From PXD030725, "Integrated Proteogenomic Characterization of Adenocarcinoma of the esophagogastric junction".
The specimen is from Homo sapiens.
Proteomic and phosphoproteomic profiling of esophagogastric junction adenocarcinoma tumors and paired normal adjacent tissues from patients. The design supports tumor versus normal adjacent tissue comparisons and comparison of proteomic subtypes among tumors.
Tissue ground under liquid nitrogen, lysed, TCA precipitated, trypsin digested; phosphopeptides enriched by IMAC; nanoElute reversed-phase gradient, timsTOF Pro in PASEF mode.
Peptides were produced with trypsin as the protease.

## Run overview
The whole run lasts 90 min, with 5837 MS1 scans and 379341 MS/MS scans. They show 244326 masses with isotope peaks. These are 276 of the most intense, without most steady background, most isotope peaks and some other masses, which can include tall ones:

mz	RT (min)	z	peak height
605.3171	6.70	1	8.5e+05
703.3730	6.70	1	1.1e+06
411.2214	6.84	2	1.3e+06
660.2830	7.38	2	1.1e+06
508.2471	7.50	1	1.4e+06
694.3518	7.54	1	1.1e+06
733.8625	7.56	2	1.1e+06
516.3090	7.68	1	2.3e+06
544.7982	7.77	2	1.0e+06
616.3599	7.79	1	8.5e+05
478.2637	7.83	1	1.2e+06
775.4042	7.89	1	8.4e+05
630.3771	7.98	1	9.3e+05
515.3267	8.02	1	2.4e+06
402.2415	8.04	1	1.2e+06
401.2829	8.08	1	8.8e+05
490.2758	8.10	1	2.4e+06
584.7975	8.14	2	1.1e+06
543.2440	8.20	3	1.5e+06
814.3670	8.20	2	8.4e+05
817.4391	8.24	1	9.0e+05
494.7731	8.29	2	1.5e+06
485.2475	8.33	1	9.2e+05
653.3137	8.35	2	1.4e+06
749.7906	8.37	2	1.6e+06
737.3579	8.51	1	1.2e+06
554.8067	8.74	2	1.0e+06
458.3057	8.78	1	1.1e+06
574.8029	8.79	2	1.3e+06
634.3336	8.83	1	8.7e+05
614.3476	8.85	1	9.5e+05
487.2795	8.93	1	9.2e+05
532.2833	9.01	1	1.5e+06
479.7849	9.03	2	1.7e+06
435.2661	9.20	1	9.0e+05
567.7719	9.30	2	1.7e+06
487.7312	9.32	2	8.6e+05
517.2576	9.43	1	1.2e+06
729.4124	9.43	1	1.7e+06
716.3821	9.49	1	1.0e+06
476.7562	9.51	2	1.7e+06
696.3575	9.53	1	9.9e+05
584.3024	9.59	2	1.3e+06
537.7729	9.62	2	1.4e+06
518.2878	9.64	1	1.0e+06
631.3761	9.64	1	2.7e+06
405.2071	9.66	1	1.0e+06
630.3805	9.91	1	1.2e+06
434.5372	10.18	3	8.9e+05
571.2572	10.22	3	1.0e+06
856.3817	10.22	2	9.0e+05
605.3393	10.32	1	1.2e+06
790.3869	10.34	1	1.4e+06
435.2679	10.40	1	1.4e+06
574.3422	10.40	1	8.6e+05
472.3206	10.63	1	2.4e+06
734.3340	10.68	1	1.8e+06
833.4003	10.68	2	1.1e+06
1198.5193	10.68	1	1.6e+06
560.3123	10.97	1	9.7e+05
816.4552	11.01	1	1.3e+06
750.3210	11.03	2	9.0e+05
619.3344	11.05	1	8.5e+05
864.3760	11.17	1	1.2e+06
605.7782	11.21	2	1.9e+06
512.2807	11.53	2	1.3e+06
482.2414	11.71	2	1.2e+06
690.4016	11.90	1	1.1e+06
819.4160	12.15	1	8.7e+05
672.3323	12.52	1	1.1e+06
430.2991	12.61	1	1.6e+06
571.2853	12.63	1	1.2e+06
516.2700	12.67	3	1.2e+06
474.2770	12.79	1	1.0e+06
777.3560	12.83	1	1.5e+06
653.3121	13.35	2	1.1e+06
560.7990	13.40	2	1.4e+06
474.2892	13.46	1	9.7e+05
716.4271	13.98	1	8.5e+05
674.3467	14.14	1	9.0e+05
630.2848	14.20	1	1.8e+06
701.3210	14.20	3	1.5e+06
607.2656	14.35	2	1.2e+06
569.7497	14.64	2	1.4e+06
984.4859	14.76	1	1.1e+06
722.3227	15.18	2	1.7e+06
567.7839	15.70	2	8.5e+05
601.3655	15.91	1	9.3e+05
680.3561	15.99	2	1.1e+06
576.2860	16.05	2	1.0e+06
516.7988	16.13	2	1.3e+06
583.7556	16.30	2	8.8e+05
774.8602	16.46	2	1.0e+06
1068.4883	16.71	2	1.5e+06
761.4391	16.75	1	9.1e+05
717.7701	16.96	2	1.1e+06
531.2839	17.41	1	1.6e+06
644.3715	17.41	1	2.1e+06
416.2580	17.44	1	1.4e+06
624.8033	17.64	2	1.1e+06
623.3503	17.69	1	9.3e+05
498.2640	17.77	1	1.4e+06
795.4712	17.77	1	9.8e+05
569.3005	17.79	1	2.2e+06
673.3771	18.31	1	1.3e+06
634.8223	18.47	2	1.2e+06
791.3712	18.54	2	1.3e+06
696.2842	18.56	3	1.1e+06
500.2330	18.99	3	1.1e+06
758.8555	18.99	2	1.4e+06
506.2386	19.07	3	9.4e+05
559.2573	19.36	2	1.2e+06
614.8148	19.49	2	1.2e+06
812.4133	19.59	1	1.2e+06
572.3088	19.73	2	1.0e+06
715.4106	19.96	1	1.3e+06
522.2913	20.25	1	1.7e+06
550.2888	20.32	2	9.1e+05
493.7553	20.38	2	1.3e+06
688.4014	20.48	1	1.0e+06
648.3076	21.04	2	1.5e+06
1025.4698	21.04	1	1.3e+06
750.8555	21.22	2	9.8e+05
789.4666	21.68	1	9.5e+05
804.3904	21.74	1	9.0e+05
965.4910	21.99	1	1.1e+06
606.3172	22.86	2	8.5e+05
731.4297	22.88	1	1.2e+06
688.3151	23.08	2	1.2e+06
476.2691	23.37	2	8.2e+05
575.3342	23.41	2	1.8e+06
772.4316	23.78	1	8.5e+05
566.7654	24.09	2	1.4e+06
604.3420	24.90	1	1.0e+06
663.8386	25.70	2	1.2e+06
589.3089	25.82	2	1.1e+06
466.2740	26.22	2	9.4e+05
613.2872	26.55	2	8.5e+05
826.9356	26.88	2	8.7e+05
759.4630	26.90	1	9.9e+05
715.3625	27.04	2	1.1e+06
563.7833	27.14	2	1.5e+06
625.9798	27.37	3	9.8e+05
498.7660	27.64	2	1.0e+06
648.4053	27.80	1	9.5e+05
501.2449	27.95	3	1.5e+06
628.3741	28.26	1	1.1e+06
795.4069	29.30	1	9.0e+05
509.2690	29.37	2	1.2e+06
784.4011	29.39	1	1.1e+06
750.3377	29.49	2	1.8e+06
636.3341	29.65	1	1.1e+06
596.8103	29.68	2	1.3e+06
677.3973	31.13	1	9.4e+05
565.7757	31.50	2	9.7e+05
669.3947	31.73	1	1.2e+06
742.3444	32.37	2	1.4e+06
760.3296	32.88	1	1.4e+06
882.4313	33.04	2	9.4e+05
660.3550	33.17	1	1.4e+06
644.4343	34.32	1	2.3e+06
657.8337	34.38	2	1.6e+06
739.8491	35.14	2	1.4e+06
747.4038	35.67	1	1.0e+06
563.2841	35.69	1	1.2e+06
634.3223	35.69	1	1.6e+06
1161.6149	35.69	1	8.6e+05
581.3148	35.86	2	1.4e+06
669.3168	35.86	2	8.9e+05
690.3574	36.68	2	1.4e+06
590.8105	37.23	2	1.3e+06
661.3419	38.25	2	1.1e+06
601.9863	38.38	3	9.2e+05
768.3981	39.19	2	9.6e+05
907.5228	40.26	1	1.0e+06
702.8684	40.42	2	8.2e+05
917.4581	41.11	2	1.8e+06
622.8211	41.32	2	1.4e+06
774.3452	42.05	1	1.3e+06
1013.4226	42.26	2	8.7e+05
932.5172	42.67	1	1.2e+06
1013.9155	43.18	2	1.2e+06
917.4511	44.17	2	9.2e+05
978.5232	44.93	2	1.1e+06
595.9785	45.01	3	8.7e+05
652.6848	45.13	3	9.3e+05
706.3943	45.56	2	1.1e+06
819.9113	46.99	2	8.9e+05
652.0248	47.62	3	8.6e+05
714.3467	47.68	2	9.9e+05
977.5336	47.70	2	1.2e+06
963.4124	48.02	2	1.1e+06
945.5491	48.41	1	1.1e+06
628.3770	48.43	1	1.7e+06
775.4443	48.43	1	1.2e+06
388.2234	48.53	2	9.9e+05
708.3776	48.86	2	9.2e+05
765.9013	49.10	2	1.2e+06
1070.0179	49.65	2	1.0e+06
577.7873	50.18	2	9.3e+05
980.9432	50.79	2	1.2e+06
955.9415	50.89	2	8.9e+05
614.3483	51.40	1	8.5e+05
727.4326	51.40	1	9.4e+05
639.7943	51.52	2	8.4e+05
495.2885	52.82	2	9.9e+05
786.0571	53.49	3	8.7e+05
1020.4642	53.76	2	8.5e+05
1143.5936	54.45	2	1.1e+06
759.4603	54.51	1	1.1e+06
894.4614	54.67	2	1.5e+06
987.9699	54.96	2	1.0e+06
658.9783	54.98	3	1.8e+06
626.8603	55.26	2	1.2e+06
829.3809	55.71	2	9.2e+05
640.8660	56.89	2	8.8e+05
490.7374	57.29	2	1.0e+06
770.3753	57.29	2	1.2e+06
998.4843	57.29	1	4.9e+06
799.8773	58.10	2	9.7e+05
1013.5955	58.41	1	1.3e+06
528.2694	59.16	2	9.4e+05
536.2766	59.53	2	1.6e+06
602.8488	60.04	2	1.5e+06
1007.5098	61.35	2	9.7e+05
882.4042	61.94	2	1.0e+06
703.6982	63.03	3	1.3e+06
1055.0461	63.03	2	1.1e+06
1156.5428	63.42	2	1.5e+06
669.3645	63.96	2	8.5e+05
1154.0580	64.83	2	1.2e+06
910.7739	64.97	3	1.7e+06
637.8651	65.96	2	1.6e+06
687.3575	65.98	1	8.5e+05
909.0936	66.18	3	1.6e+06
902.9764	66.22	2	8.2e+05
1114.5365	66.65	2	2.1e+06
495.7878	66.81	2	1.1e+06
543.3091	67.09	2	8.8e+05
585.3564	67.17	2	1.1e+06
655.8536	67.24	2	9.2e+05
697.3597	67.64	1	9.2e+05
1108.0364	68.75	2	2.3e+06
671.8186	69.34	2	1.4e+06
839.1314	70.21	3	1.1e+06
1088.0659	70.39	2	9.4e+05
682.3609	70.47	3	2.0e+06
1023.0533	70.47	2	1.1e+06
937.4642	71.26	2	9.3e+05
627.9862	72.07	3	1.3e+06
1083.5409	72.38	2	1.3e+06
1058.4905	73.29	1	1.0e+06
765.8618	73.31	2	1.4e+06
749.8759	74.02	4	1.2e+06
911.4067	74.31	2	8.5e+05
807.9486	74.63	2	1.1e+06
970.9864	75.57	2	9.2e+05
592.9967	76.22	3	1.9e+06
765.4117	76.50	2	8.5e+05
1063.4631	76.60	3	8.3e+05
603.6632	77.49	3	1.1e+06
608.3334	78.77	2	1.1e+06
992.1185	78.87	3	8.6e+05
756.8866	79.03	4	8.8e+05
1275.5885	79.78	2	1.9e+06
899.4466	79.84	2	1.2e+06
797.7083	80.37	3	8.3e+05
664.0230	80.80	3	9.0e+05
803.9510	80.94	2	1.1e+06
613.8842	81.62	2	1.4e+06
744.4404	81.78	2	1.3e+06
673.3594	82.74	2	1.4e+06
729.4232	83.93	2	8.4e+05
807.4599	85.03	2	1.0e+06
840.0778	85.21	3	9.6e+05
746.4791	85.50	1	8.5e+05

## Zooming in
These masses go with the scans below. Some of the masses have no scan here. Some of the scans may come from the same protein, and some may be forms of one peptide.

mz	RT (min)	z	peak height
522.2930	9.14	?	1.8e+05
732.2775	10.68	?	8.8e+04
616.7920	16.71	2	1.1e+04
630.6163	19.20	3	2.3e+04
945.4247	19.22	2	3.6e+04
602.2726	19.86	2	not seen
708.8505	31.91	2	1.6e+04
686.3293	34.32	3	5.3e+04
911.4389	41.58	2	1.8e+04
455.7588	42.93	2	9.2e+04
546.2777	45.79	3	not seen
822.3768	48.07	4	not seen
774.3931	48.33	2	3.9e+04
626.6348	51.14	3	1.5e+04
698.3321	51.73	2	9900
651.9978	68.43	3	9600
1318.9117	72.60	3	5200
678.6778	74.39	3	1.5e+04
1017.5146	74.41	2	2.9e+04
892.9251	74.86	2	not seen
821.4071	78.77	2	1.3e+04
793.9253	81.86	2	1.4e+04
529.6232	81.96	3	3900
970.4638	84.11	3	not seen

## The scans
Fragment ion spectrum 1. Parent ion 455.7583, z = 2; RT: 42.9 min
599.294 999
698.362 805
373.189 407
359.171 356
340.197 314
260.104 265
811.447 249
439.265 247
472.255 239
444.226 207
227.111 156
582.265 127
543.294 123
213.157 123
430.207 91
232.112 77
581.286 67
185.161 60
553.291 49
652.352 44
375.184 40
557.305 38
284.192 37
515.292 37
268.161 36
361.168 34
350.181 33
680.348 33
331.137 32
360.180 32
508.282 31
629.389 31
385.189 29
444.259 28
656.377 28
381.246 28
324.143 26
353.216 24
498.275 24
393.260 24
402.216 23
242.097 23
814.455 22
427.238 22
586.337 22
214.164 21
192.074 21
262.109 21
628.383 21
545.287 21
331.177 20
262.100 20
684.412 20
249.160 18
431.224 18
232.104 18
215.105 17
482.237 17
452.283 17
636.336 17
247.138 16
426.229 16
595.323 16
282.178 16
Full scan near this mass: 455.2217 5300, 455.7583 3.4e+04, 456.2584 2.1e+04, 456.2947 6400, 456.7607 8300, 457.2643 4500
Potential peptides: unidentified

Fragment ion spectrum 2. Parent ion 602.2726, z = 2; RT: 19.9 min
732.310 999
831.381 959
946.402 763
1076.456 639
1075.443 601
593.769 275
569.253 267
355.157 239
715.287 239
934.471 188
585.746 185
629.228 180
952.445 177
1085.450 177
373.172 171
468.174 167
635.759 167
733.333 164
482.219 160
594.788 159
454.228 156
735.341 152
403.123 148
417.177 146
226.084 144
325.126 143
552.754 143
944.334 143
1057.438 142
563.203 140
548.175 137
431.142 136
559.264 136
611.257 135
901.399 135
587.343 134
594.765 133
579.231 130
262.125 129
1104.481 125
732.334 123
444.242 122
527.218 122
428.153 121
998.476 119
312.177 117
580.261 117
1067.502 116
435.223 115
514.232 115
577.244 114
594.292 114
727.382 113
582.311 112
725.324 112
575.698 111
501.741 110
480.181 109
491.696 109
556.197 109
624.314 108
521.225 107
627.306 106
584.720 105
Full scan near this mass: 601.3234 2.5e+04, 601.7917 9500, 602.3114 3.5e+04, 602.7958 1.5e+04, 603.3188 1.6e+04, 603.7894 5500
Potential peptides:
  KEDVYSC(+57.02)FR - 0.99
Protein: Dihydroxyacetone phosphate acyltransferase (GNPAT, O15228)
Explained peaks: [(482.219, "y3"), (569.253, "y4"), (732.310, "y5"), (831.381, "y6"), (946.402, "y7"), (1075.443, "y8"), (373.172, "b3"), (715.287, "y5-NH3"), (1057.438, "y8-H2O"), (355.157, "b3-H2O"), (454.228, "b4-H2O"), (593.769, "precursor-NH3++"), (1076.456, "y8 13C")]

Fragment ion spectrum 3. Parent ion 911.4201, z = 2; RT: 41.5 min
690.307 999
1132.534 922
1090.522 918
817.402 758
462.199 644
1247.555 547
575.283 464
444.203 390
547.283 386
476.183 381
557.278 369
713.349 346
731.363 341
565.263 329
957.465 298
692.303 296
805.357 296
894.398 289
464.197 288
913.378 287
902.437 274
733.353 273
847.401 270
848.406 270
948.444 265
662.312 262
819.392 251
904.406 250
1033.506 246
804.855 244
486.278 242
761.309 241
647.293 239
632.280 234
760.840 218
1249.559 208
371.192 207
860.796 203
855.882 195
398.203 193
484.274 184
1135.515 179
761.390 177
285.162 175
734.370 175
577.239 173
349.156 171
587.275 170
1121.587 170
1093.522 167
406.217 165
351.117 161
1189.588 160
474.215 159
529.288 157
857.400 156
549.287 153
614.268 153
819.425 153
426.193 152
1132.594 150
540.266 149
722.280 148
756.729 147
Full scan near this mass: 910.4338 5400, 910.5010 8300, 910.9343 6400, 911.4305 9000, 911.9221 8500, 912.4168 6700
Potential peptides:
  LTSC(+57.02)IDPSMGLNEEQK - 0.90
Protein: Isobutyryl-CoA dehydrogenase, mitochondrial (ACAD8, Q9UKU7)
Explained peaks: [(647.293, "y5"), (817.402, "y7"), (948.444, "y8"), (1132.534, "y10"), (1247.555, "y11"), (760.840, "y13++"), (462.199, "b4"), (575.283, "b5"), (690.307, "b6"), (557.278, "b5-H2O"), (662.312, "a6"), (476.183, "internal SC(+57.02)ID")]

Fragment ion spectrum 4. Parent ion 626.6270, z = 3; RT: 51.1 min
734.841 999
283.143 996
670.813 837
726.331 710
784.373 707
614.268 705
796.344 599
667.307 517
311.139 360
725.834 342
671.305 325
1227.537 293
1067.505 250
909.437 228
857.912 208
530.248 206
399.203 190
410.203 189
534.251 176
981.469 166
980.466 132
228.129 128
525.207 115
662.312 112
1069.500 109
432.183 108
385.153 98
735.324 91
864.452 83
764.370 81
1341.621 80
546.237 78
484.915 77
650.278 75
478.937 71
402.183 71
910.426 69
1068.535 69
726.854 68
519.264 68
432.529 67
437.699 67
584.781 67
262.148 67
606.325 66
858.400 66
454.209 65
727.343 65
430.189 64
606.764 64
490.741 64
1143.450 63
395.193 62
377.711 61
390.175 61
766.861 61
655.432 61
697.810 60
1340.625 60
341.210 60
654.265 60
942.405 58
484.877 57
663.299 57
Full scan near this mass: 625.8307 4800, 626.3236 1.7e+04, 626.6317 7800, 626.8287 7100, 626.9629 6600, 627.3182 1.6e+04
Potential peptides:
  YFVQLC(+57.02)SALEHMHSR - 0.99
Protein: Serine/threonine-protein kinase Nek7 (NEK7, Q8TDX7)
Explained peaks: [(262.148, "y2"), (399.203, "y3"), (530.248, "y4"), (667.307, "y5"), (796.344, "y6"), (909.437, "y7"), (980.466, "y8"), (490.741, "y8++"), (1067.505, "y9"), (534.251, "y9++"), (1227.537, "y10"), (614.268, "y10++"), (1340.625, "y11"), (670.813, "y11++"), (734.841, "y12++"), (784.373, "y13++"), (857.912, "y14++"), (311.139, "b2"), (410.203, "b3"), (650.278, "y5-NH3"), (662.312, "y11-NH3++"), (725.834, "y12-H2O++"), (726.331, "y12-NH3++"), (283.143, "a2"), (402.183, "internal QLC(+57.02)"), (1341.621, "y11 13C")]

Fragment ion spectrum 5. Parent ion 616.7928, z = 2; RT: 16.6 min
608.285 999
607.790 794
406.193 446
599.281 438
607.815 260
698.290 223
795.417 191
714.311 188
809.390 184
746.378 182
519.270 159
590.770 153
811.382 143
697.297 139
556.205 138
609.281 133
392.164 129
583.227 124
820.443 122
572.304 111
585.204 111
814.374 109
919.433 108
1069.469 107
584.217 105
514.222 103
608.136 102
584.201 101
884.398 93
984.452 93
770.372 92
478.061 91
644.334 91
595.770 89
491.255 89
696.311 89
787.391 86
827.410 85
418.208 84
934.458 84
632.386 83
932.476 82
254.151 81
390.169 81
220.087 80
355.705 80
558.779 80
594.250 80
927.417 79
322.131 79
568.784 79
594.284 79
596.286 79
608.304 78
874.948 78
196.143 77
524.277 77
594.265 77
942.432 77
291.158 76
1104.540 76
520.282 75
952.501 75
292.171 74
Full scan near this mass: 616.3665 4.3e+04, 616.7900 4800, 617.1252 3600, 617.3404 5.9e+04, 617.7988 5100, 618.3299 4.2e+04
Potential peptides:
  QGDHYILN(+0.98)GSK - 0.95
Protein: Isobutyryl-CoA dehydrogenase, mitochondrial (ACAD8, Q9UKU7)
Explained peaks: [(406.193, "y4"), (519.270, "y5"), (795.417, "y7"), (932.476, "y8"), (1104.540, "y10"), (714.311, "b6"), (827.410, "b7"), (942.432, "b8"), (583.227, "b5-H2O"), (584.217, "b5-NH3"), (696.311, "b6-H2O"), (697.297, "b6-NH3"), (809.390, "b7-H2O"), (1069.469, "b10-NH3"), (607.790, "precursor-H2O++"), (608.285, "precursor-NH3++")]

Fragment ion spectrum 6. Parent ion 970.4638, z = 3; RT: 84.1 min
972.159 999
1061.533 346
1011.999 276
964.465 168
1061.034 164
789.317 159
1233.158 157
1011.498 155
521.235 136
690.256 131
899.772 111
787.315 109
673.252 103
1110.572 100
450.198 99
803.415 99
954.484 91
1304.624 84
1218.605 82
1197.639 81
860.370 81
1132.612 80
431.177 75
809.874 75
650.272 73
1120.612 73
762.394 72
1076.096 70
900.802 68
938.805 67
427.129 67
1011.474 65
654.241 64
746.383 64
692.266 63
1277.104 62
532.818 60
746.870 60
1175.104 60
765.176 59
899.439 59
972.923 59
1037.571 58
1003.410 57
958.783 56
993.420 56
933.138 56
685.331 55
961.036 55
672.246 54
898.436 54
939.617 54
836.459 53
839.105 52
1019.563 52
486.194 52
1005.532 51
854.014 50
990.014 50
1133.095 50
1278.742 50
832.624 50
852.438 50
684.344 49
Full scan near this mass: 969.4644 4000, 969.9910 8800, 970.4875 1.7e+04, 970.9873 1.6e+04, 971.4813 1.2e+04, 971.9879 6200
Potential peptides:
  VDSGDSEVVDGLMLQHITLLMC(+57.02)SAYR - 0.90
Protein: Dihydroxyacetone phosphate acyltransferase (GNPAT, O15228)
Explained peaks: [(787.315, "y6"), (746.870, "y12++"), (803.415, "y13++"), (1011.498, "y17++"), (1061.034, "y18++"), (1110.572, "y19++"), (1175.104, "y20++"), (1218.605, "y21++"), (1304.624, "y23++"), (690.256, "b7"), (789.317, "b8"), (1003.410, "b10"), (898.436, "b17++"), (672.246, "b7-H2O"), (964.465, "precursor-H2O+++"), (431.177, "internal DSEV"), (1011.999, "y17++ 13C"), (1061.533, "y18++ 13C")]

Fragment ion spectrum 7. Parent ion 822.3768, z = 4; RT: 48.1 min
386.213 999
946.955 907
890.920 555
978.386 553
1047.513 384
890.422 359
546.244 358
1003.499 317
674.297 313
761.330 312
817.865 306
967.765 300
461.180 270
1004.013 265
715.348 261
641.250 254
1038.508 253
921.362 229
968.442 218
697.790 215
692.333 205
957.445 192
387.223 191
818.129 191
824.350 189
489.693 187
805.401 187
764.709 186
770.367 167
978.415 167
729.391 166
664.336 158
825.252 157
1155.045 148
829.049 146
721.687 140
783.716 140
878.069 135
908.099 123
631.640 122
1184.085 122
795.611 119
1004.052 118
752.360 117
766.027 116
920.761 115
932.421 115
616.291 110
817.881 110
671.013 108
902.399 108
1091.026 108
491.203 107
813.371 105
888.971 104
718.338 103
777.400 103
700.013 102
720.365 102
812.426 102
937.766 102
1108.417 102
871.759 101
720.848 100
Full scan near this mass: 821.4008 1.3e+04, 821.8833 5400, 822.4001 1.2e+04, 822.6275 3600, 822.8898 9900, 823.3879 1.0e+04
Potential peptides:
  EYADSFGKPPHPIPAGDILSSEGC(+57.02)SQC(+57.02)PGGR - 0.90
Protein: Isoform 3 of Ethanolamine-phosphate cytidylyltransferase (PCYT2, Q99447-3)
Explained peaks: [(386.213, "y4"), (546.244, "y5"), (674.297, "y6"), (761.330, "y7"), (921.362, "y8"), (461.180, "y8++"), (978.386, "y9"), (489.693, "y9++"), (641.250, "y12++"), (697.790, "y13++"), (890.422, "b17++"), (946.955, "b18++"), (631.640, "b18+++"), (1003.499, "b19++"), (1155.045, "b22++"), (770.367, "b22+++"), (967.765, "b27+++"), (978.415, "b9-NH3"), (1038.508, "b20-NH3++"), (817.881, "precursor-H2O++++"), (818.129, "precursor-NH3++++"), (890.920, "b17++ 13C")]

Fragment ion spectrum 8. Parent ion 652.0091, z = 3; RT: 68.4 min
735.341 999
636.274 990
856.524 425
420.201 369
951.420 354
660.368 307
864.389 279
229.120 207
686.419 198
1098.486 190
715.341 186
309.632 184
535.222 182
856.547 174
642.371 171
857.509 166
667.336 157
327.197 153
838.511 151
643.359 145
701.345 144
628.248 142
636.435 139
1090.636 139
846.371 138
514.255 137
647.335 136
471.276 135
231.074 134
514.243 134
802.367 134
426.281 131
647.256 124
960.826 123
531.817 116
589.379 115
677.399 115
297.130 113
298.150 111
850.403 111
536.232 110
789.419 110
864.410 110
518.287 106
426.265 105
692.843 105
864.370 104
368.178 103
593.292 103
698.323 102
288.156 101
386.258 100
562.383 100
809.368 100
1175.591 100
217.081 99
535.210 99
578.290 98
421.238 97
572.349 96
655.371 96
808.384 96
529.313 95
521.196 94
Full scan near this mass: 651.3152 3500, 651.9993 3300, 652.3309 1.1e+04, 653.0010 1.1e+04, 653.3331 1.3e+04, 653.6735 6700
Potential peptides:
  GLFIKPTVFSEVTDNMR - 0.99
Protein: Retinaldehyde dehydrogenase 3 (ALDH1A3, P47895)
Explained peaks: [(420.201, "y3"), (535.222, "y4"), (636.274, "y5"), (735.341, "y6"), (368.178, "y6++"), (864.389, "y7"), (951.420, "y8"), (1098.486, "y9"), (698.323, "y12++"), (856.524, "b8"), (1090.636, "b10"), (309.632, "y5-H2O++"), (846.371, "y7-H2O"), (838.511, "b8-H2O"), (217.081, "internal SE"), (229.120, "internal EV")]

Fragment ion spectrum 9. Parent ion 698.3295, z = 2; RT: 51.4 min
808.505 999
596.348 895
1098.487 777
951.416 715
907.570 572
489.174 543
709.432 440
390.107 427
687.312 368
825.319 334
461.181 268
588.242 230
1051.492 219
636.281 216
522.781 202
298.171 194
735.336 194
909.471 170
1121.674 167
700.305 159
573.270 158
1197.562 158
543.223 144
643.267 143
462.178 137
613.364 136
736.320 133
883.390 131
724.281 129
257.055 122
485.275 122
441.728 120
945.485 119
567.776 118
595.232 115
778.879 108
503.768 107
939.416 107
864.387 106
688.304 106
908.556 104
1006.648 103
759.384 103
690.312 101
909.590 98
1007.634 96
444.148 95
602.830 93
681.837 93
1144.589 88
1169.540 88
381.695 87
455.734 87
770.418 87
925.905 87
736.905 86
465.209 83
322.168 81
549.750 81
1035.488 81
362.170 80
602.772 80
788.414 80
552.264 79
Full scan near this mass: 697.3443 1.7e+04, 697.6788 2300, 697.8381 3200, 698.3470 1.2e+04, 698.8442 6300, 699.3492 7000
Against scan 8, this peptide measures about 558.36 Da lighter. The peaks in common include that scan's y5, y6, y7, y8 and y9. Shifted by that mass: scan 8's b8 to 298.171 (b3 here).
Potential peptides:
  PTVFSEVTDNMR - 0.99
Protein: Retinaldehyde dehydrogenase 3 (ALDH1A3, P47895)
Explained peaks: [(636.281, "y5"), (735.336, "y6"), (864.387, "y7"), (951.416, "y8"), (1098.487, "y9"), (549.750, "y9++"), (1197.562, "y10"), (298.171, "b3")]

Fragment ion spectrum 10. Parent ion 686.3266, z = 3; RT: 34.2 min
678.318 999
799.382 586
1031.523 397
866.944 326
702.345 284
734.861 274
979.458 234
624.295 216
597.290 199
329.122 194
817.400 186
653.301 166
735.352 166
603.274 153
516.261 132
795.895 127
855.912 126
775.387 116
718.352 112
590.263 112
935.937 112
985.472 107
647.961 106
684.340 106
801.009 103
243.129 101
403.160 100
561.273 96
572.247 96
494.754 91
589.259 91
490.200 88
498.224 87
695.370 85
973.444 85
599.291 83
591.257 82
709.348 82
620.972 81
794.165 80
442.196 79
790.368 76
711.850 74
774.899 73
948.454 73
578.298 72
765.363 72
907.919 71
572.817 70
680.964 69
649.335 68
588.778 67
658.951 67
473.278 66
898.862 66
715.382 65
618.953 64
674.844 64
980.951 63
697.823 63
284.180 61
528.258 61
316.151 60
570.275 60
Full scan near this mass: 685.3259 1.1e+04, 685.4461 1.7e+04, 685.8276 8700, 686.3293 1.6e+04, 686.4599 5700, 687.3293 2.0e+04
Potential peptides:
  SDIWSLGC(+57.02)LLYEMAALQS - 0.60
Protein: Serine/threonine-protein kinase Nek7 (NEK7, Q8TDX7) (or a close relative), if the peptide is right
Explained peaks: [(316.151, "b3"), (589.259, "b5"), (702.345, "b6"), (603.274, "y6-NH3"), (684.340, "b6-H2O")]

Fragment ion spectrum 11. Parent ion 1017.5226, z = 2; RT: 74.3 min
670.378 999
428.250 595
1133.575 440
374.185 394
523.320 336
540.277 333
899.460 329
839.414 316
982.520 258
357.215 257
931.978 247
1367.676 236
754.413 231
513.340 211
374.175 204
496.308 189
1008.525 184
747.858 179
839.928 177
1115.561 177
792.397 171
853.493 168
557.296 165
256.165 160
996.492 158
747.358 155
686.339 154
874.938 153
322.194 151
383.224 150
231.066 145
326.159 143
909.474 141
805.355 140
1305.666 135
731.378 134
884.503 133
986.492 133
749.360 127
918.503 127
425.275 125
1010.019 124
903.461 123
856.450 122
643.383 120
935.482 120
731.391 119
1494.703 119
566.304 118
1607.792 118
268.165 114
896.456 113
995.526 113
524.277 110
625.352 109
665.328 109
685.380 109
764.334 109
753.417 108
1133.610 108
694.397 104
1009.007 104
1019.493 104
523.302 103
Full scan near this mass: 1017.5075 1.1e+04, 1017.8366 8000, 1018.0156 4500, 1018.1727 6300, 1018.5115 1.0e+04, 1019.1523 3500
Potential peptides:
  ATLAALETMDTGKPFLHAF - 0.90
Protein: Retinaldehyde dehydrogenase 3 (ALDH1A3, P47895)
Explained peaks: [(374.185, "y3"), (731.391, "y6"), (747.358, "y13++"), (839.414, "y15++"), (874.938, "y16++"), (357.215, "b4"), (428.250, "b5"), (670.378, "b7"), (899.460, "b17++"), (1115.561, "y10-NH3"), (268.165, "b3-H2O"), (523.320, "b6-H2O"), (753.417, "b8-H2O"), (1008.525, "precursor-H2O++"), (1009.007, "precursor-NH3++"), (256.165, "internal LAA"), (747.858, "y13++ 13C")]

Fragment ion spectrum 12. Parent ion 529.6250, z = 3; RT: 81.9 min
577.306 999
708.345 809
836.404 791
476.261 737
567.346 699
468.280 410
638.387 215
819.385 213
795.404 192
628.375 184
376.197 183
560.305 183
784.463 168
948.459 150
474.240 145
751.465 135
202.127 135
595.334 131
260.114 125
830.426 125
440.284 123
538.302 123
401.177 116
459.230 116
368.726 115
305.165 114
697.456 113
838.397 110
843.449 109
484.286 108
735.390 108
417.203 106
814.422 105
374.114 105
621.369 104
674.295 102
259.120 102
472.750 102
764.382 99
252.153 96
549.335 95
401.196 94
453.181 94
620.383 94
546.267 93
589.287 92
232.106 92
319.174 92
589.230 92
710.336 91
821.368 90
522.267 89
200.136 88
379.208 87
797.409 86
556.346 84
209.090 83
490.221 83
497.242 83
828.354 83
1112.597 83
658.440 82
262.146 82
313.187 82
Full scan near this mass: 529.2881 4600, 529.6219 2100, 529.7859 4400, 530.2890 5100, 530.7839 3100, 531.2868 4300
Potential peptides:
  PSLVAVALQMTPGFR - 0.99
Protein: Dihydroxyacetone phosphate acyltransferase (GNPAT, O15228)
Explained peaks: [(379.208, "y3"), (476.261, "y4"), (577.306, "y5"), (708.345, "y6"), (836.404, "y7"), (560.305, "y10++"), (468.280, "b5"), (567.346, "b6"), (638.387, "b7"), (751.465, "b8"), (305.165, "y2-NH3"), (459.230, "y4-NH3"), (819.385, "y7-NH3"), (549.335, "b6-H2O"), (620.383, "b7-H2O"), (440.284, "a5"), (313.187, "internal ALQ"), (474.240, "internal LQMT")]

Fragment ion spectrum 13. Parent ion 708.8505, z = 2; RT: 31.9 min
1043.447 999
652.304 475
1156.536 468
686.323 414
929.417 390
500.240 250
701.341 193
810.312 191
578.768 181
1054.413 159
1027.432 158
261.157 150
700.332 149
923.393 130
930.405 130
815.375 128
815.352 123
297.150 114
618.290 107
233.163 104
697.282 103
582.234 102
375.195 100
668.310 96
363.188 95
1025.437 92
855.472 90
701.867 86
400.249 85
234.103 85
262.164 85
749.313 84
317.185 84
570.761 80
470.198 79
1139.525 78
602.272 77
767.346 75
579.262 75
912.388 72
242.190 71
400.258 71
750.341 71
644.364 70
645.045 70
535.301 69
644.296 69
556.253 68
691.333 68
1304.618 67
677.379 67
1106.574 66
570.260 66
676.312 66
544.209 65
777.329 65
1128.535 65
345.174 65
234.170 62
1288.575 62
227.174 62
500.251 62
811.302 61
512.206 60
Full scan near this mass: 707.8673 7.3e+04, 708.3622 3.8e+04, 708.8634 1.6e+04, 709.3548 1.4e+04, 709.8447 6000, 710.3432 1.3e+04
Potential peptides:
  IFINNEWHESK - 0.99
Protein: Retinaldehyde dehydrogenase 3 (ALDH1A3, P47895)
Explained peaks: [(363.188, "y3"), (500.251, "y4"), (686.323, "y5"), (815.375, "y6"), (929.417, "y7"), (1043.447, "y8"), (1156.536, "y9"), (578.768, "y9++"), (652.304, "y10++"), (261.157, "b2"), (345.174, "y3-H2O"), (668.310, "y5-H2O"), (912.388, "y7-NH3"), (1025.437, "y8-H2O"), (1139.525, "y9-NH3"), (570.260, "y9-NH3++"), (233.163, "a2"), (700.332, "precursor-NH3++"), (570.761, "y9-NH3++ 13C")]

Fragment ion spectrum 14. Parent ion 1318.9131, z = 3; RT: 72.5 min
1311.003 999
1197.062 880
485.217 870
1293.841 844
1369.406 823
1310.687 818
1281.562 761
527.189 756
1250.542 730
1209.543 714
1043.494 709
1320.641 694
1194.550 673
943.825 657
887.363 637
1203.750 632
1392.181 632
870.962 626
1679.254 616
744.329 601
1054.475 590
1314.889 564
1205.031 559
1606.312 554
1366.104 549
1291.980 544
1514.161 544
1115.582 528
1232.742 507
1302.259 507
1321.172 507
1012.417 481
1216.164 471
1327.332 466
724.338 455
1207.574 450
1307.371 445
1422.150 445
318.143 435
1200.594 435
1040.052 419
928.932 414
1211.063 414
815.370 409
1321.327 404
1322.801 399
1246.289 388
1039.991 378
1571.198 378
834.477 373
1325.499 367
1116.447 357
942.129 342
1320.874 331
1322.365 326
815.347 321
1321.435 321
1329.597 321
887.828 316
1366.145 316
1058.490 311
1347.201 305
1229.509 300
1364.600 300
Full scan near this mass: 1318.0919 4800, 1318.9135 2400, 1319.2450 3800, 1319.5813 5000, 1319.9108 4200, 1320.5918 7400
Potential peptides:
  NPC(+57.02)IVC(+57.02)ADADLDLAVEC(+57.02)AHQGVFFNQGQC(+57.02)C(+57.02)TAASR - 0.60
Protein: Retinaldehyde dehydrogenase 3 (ALDH1A3, P47895), if the peptide is right
Explained peaks: [(485.217, "b4"), (744.329, "b6"), (815.347, "b7"), (1116.447, "b10"), (1229.509, "b11"), (1205.031, "b22++")]

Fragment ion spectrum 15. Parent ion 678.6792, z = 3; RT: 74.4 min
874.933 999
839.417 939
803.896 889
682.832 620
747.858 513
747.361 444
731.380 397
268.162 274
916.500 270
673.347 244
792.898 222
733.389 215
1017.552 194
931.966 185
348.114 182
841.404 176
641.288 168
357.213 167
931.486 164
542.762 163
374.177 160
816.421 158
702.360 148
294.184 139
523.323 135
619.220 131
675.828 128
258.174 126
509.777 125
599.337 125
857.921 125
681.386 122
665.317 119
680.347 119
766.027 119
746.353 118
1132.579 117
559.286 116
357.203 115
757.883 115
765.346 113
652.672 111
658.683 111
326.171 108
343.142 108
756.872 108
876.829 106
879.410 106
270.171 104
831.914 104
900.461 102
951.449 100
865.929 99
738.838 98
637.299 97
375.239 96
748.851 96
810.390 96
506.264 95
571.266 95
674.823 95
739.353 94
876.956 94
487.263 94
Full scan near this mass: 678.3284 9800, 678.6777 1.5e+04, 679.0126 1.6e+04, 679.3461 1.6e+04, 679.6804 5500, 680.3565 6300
The same neutral mass as scan 11, in a different charge state and at about the same time. Shared peaks include that scan's b4, y3, y6, y13++, y15++ and y16++.
Potential peptides:
  ATLAALETMDTGKPFLHAF - 0.99
Protein: Retinaldehyde dehydrogenase 3 (ALDH1A3, P47895)
Explained peaks: [(374.177, "y3"), (487.263, "y4"), (731.380, "y6"), (916.500, "y8"), (1017.552, "y9"), (1132.579, "y10"), (682.832, "y12++"), (747.361, "y13++"), (803.896, "y14++"), (839.417, "y15++"), (874.933, "y16++"), (931.486, "y17++"), (357.213, "b4"), (738.838, "y13-NH3++"), (865.929, "y16-H2O++"), (268.162, "b3-H2O"), (523.323, "b6-H2O"), (747.858, "y13++ 13C")]

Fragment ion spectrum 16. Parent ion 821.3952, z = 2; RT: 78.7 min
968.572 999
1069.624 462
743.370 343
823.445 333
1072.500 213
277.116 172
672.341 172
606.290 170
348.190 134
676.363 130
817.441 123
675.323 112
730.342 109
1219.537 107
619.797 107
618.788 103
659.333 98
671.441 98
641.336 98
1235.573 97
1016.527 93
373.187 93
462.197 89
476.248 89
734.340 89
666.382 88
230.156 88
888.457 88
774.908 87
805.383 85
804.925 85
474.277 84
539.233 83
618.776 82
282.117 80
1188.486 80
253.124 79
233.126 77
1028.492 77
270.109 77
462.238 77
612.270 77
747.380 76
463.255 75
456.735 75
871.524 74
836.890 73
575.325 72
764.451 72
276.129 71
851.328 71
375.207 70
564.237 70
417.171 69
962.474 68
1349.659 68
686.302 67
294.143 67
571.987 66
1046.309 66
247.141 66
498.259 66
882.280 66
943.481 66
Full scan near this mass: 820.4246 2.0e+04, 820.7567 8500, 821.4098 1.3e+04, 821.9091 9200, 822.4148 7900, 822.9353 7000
Potential peptides:
  QFGEPLASNQYLQF - 0.80
Protein: Isobutyryl-CoA dehydrogenase, mitochondrial (ACAD8, Q9UKU7), if the peptide is right
Explained peaks: [(294.143, "y2"), (462.197, "b4"), (672.341, "b6"), (743.370, "b7"), (1072.500, "b10"), (1235.573, "b11"), (277.116, "y2-NH3")]

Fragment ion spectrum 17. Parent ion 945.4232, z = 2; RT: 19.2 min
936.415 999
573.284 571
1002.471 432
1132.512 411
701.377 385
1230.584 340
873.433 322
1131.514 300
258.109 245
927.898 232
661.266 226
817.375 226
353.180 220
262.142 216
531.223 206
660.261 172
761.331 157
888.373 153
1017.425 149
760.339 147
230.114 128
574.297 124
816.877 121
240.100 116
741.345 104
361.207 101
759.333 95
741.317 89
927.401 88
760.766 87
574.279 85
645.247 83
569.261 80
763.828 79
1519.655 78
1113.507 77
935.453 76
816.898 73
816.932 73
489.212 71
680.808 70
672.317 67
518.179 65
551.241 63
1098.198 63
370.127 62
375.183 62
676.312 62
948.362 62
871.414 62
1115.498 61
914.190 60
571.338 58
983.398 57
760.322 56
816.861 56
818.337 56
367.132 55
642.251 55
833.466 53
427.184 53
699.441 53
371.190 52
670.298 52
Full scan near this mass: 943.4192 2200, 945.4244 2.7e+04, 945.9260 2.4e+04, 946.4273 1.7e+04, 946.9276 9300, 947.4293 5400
Potential peptides:
  EQIC(+57.02)EVEEGDKPDVDK - 0.99
Protein: Retinaldehyde dehydrogenase 3 (ALDH1A3, P47895)
Explained peaks: [(262.142, "y2"), (361.207, "y3"), (573.284, "y5"), (701.377, "y6"), (873.433, "y8"), (1002.471, "y9"), (1131.514, "y10"), (1230.584, "y11"), (1519.655, "y13"), (760.339, "y13++"), (816.877, "y14++"), (258.109, "b2"), (371.190, "b3"), (531.223, "b4"), (660.261, "b5"), (759.333, "b6"), (888.373, "b7"), (1017.425, "b8"), (1113.507, "y10-H2O"), (240.100, "b2-H2O"), (353.180, "b3-H2O"), (642.251, "b5-H2O"), (741.317, "b6-H2O"), (230.114, "a2"), (936.415, "precursor-H2O++"), (427.184, "internal PDVD"), (817.375, "y14++ 13C"), (1132.512, "y10 13C")]

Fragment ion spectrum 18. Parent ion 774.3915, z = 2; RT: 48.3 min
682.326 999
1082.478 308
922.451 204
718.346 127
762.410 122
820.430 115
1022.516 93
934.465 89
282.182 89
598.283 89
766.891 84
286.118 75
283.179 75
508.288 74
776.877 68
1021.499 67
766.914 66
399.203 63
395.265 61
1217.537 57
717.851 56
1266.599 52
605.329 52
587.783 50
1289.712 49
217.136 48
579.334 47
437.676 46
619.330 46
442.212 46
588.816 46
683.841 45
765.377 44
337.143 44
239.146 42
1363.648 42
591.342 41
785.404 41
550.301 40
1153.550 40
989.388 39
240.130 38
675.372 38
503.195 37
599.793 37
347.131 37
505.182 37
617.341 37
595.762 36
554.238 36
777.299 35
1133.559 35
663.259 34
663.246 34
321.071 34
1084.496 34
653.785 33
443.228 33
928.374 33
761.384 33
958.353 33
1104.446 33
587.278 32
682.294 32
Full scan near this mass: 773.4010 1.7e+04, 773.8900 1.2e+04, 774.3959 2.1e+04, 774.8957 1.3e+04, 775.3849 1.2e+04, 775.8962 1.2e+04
Potential peptides:
  LAPALC(+57.02)C(+57.02)GNTMVLK - 0.99
Protein: Retinaldehyde dehydrogenase 3 (ALDH1A3, P47895)
Explained peaks: [(591.342, "y5"), (762.410, "y7"), (922.451, "y8"), (1082.478, "y9"), (598.283, "y10++"), (1266.599, "y11"), (1363.648, "y12"), (682.326, "y12++"), (717.851, "y13++"), (282.182, "b3"), (765.377, "precursor-H2O++"), (321.071, "internal C(+57.02)C(+57.02)"), (442.212, "internal PALC(+57.02)")]

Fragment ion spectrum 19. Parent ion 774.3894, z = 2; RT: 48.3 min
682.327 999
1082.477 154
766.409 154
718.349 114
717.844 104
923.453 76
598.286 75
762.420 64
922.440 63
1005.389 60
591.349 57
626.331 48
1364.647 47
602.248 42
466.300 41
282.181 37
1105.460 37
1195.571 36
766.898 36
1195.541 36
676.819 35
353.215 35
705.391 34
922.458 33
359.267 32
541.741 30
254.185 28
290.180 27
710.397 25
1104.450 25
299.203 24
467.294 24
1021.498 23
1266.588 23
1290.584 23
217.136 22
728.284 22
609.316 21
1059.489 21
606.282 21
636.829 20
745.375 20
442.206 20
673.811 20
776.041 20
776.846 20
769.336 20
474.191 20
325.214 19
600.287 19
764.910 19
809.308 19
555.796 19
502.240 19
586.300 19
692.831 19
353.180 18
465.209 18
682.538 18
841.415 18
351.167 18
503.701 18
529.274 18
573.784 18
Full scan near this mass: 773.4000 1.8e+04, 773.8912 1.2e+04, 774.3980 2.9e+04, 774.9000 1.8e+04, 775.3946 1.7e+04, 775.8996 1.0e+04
Same precursor as scan 18 and at about the same time. Shared peaks include scan 18's y5, y7, y8, y9, y10++, y11, y12++ and y13++.
Potential peptides:
  LAPALC(+57.02)C(+57.02)GNTMVLK - 0.99
Protein: Retinaldehyde dehydrogenase 3 (ALDH1A3, P47895)
Explained peaks: [(359.267, "y3"), (591.349, "y5"), (705.391, "y6"), (762.420, "y7"), (922.440, "y8"), (1082.477, "y9"), (541.741, "y9++"), (1195.571, "y10"), (598.286, "y10++"), (1266.588, "y11"), (682.327, "y12++"), (717.844, "y13++"), (282.181, "b3"), (353.215, "b4"), (466.300, "b5"), (626.331, "b6"), (673.811, "y12-NH3++"), (254.185, "a3"), (718.349, "y13++ 13C")]

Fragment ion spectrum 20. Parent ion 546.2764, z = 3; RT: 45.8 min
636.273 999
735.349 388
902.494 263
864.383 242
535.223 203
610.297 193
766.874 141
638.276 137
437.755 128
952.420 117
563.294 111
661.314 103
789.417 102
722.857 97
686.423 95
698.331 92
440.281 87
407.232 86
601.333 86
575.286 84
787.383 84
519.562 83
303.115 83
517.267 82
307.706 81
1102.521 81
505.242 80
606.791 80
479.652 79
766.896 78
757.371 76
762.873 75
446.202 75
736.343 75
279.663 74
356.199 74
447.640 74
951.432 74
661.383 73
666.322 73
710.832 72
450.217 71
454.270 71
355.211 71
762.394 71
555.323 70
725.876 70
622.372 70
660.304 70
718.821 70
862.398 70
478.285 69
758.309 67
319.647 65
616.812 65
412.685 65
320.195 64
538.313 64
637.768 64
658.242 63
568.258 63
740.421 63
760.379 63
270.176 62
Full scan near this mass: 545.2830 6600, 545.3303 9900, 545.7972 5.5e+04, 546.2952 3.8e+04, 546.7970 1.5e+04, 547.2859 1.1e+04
Relative to scan 9, this peptide measures about 241.16 Da heavier. Recurring here: that scan's y5, y6, y7 and y8.
Potential peptides:
  IKPTVFSEVTDNMR - 0.99
Protein: Retinaldehyde dehydrogenase 3 (ALDH1A3, P47895)
Explained peaks: [(535.223, "y4"), (636.273, "y5"), (735.349, "y6"), (864.383, "y7"), (951.432, "y8"), (698.331, "y12++"), (762.394, "y13++"), (440.281, "b4"), (270.176, "b5++"), (686.423, "b6"), (902.494, "b8"), (722.857, "b13-H2O++"), (661.314, "internal PTVFSE")]

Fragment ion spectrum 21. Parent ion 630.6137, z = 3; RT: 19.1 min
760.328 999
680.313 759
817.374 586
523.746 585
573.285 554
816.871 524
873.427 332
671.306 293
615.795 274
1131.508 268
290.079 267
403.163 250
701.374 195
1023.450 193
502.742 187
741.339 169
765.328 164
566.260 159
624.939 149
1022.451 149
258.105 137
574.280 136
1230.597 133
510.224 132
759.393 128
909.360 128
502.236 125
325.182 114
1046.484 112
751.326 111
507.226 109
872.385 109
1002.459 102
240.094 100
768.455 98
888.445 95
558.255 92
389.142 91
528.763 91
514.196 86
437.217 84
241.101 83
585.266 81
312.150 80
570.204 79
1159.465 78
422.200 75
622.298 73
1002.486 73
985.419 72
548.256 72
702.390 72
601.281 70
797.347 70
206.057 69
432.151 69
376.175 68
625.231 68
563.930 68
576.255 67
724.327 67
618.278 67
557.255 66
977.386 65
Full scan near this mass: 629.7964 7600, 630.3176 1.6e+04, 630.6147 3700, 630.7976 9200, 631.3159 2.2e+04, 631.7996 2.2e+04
The same neutral mass as scan 17, in a different charge state and at about the same time. The peaks in common include that scan's y5, y6, y8, y9, y10, y11, y13++ and y14++.
Potential peptides:
  EQIC(+57.02)EVEEGDKPDVDK - 0.99
Protein: Retinaldehyde dehydrogenase 3 (ALDH1A3, P47895)
Explained peaks: [(573.285, "y5"), (701.374, "y6"), (873.427, "y8"), (437.217, "y8++"), (1002.486, "y9"), (1131.508, "y10"), (566.260, "y10++"), (1230.597, "y11"), (615.795, "y11++"), (680.313, "y12++"), (760.328, "y13++"), (816.871, "y14++"), (258.105, "b2"), (765.328, "b13++"), (557.255, "y10-H2O++"), (671.306, "y12-H2O++"), (751.326, "y13-H2O++"), (240.094, "b2-H2O"), (514.196, "b4-NH3"), (624.939, "precursor-NH3+++"), (290.079, "internal C(+57.02)E"), (403.163, "internal IC(+57.02)E"), (817.374, "y14++ 13C")]

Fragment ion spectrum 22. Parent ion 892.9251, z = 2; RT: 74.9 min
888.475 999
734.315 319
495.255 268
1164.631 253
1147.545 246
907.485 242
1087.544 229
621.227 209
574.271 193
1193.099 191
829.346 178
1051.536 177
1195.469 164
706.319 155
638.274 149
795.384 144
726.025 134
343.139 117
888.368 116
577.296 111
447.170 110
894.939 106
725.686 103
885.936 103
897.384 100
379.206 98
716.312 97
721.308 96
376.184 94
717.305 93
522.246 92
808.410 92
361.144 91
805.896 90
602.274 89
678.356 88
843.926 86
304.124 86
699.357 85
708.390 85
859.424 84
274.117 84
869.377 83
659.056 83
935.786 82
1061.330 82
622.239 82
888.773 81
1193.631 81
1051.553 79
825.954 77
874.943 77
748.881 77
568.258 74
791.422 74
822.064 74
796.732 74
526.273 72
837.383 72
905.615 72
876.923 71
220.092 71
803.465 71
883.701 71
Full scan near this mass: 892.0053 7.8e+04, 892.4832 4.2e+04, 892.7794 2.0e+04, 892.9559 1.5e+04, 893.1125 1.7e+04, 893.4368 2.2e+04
Potential peptides:
  SSWMELYPTISSDIR - 0.99
Protein: Pre-mRNA-processing factor 40 homolog A (PRPF40A, O75400)
Explained peaks: [(577.296, "y5"), (791.422, "y7"), (888.475, "y8"), (1051.536, "y9"), (526.273, "y9++"), (1164.631, "y10"), (805.896, "y13++"), (361.144, "b3"), (621.227, "b5"), (734.315, "b6"), (897.384, "b7"), (343.139, "b3-H2O"), (716.312, "b6-H2O"), (706.319, "a6"), (869.377, "a7"), (447.170, "internal WME")]

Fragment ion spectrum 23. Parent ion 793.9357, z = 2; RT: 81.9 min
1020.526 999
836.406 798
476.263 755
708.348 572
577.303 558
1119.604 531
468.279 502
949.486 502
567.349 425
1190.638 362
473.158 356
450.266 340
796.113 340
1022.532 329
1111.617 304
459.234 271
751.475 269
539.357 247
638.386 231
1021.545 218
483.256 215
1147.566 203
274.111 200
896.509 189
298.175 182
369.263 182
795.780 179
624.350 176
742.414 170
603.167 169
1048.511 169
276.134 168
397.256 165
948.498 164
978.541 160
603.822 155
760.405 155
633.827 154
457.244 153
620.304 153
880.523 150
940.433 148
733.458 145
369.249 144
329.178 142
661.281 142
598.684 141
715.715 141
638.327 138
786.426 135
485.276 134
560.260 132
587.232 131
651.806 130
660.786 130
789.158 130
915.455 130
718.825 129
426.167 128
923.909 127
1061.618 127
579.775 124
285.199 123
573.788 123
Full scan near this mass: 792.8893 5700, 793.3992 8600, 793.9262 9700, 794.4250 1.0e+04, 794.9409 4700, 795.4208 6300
The same neutral mass as scan 12, at another charge and at about the same time. The peaks in common include that scan's b5, b6, b7, b8, y4, y5, y6 and y7.
Potential peptides:
  PSLVAVALQMTPGFR - 0.99
Protein: Dihydroxyacetone phosphate acyltransferase (GNPAT, O15228)
Explained peaks: [(476.263, "y4"), (577.303, "y5"), (708.348, "y6"), (836.406, "y7"), (949.486, "y8"), (1020.526, "y9"), (1119.604, "y10"), (1190.638, "y11"), (298.175, "b3"), (468.279, "b5"), (567.349, "b6"), (638.386, "b7"), (751.475, "b8"), (1111.617, "b11"), (459.234, "y4-NH3"), (450.266, "b5-H2O"), (733.458, "b8-H2O"), (539.357, "a6")]

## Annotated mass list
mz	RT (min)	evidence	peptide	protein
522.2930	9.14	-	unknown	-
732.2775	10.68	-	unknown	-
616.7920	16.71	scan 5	QGDHYILN(+0.98)GSK	ACAD8
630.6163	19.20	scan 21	EQIC(+57.02)EVEEGDKPDVDK	ALDH1A3
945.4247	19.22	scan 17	EQIC(+57.02)EVEEGDKPDVDK	ALDH1A3
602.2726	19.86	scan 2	KEDVYSC(+57.02)FR	GNPAT
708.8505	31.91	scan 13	IFINNEWHESK	ALDH1A3
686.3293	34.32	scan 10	SDIWSLGC(+57.02)LLYEMAALQS (uncertain)	NEK7 (or a close relative), if the peptide is right
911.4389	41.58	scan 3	LTSC(+57.02)IDPSMGLNEEQK	ACAD8
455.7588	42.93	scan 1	unknown	-
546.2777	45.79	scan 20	IKPTVFSEVTDNMR	ALDH1A3
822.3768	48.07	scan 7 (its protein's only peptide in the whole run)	EYADSFGKPPHPIPAGDILSSEGC(+57.02)SQC(+57.02)PGGR	PCYT2 (rests on one peptide)
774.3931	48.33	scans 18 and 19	LAPALC(+57.02)C(+57.02)GNTMVLK	ALDH1A3
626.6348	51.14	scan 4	YFVQLC(+57.02)SALEHMHSR	NEK7
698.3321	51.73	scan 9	PTVFSEVTDNMR	ALDH1A3
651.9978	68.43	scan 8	GLFIKPTVFSEVTDNMR	ALDH1A3
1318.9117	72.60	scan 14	NPC(+57.02)IVC(+57.02)ADADLDLAVEC(+57.02)AHQGVFFNQGQC(+57.02)C(+57.02)TAASR (uncertain)	ALDH1A3, if the peptide is right
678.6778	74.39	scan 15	ATLAALETMDTGKPFLHAF	ALDH1A3
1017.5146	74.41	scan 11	ATLAALETMDTGKPFLHAF	ALDH1A3
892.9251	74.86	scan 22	SSWMELYPTISSDIR	PRPF40A
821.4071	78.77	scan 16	QFGEPLASNQYLQF (uncertain)	ACAD8, if the peptide is right
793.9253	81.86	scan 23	PSLVAVALQMTPGFR	GNPAT
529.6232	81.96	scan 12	PSLVAVALQMTPGFR	GNPAT
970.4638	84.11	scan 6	VDSGDSEVVDGLMLQHITLLMC(+57.02)SAYR	GNPAT

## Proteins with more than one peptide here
- Scans 2, 6, 12 and 23: 3 peptides of Dihydroxyacetone phosphate acyltransferase (GNPAT, O15228). These scans cover residues 457-482 and 492-515 of its 680 residues.
- Scans 3 and 5: 2 peptides of Isobutyryl-CoA dehydrogenase, mitochondrial (ACAD8, Q9UKU7). These scans cover residues 31-46 and 179-189 of its 415 residues. Scan 16 may belong here too.
- Scans 8, 9, 11, 13, 15, 17, 18, 19, 20 and 21: 7 peptides of Retinaldehyde dehydrogenase 3 (ALDH1A3, P47895). These scans cover residues 34-44, 58-73, 112-130, 191-204 and 390-406 of its 512 residues. Scan 14 may belong here too.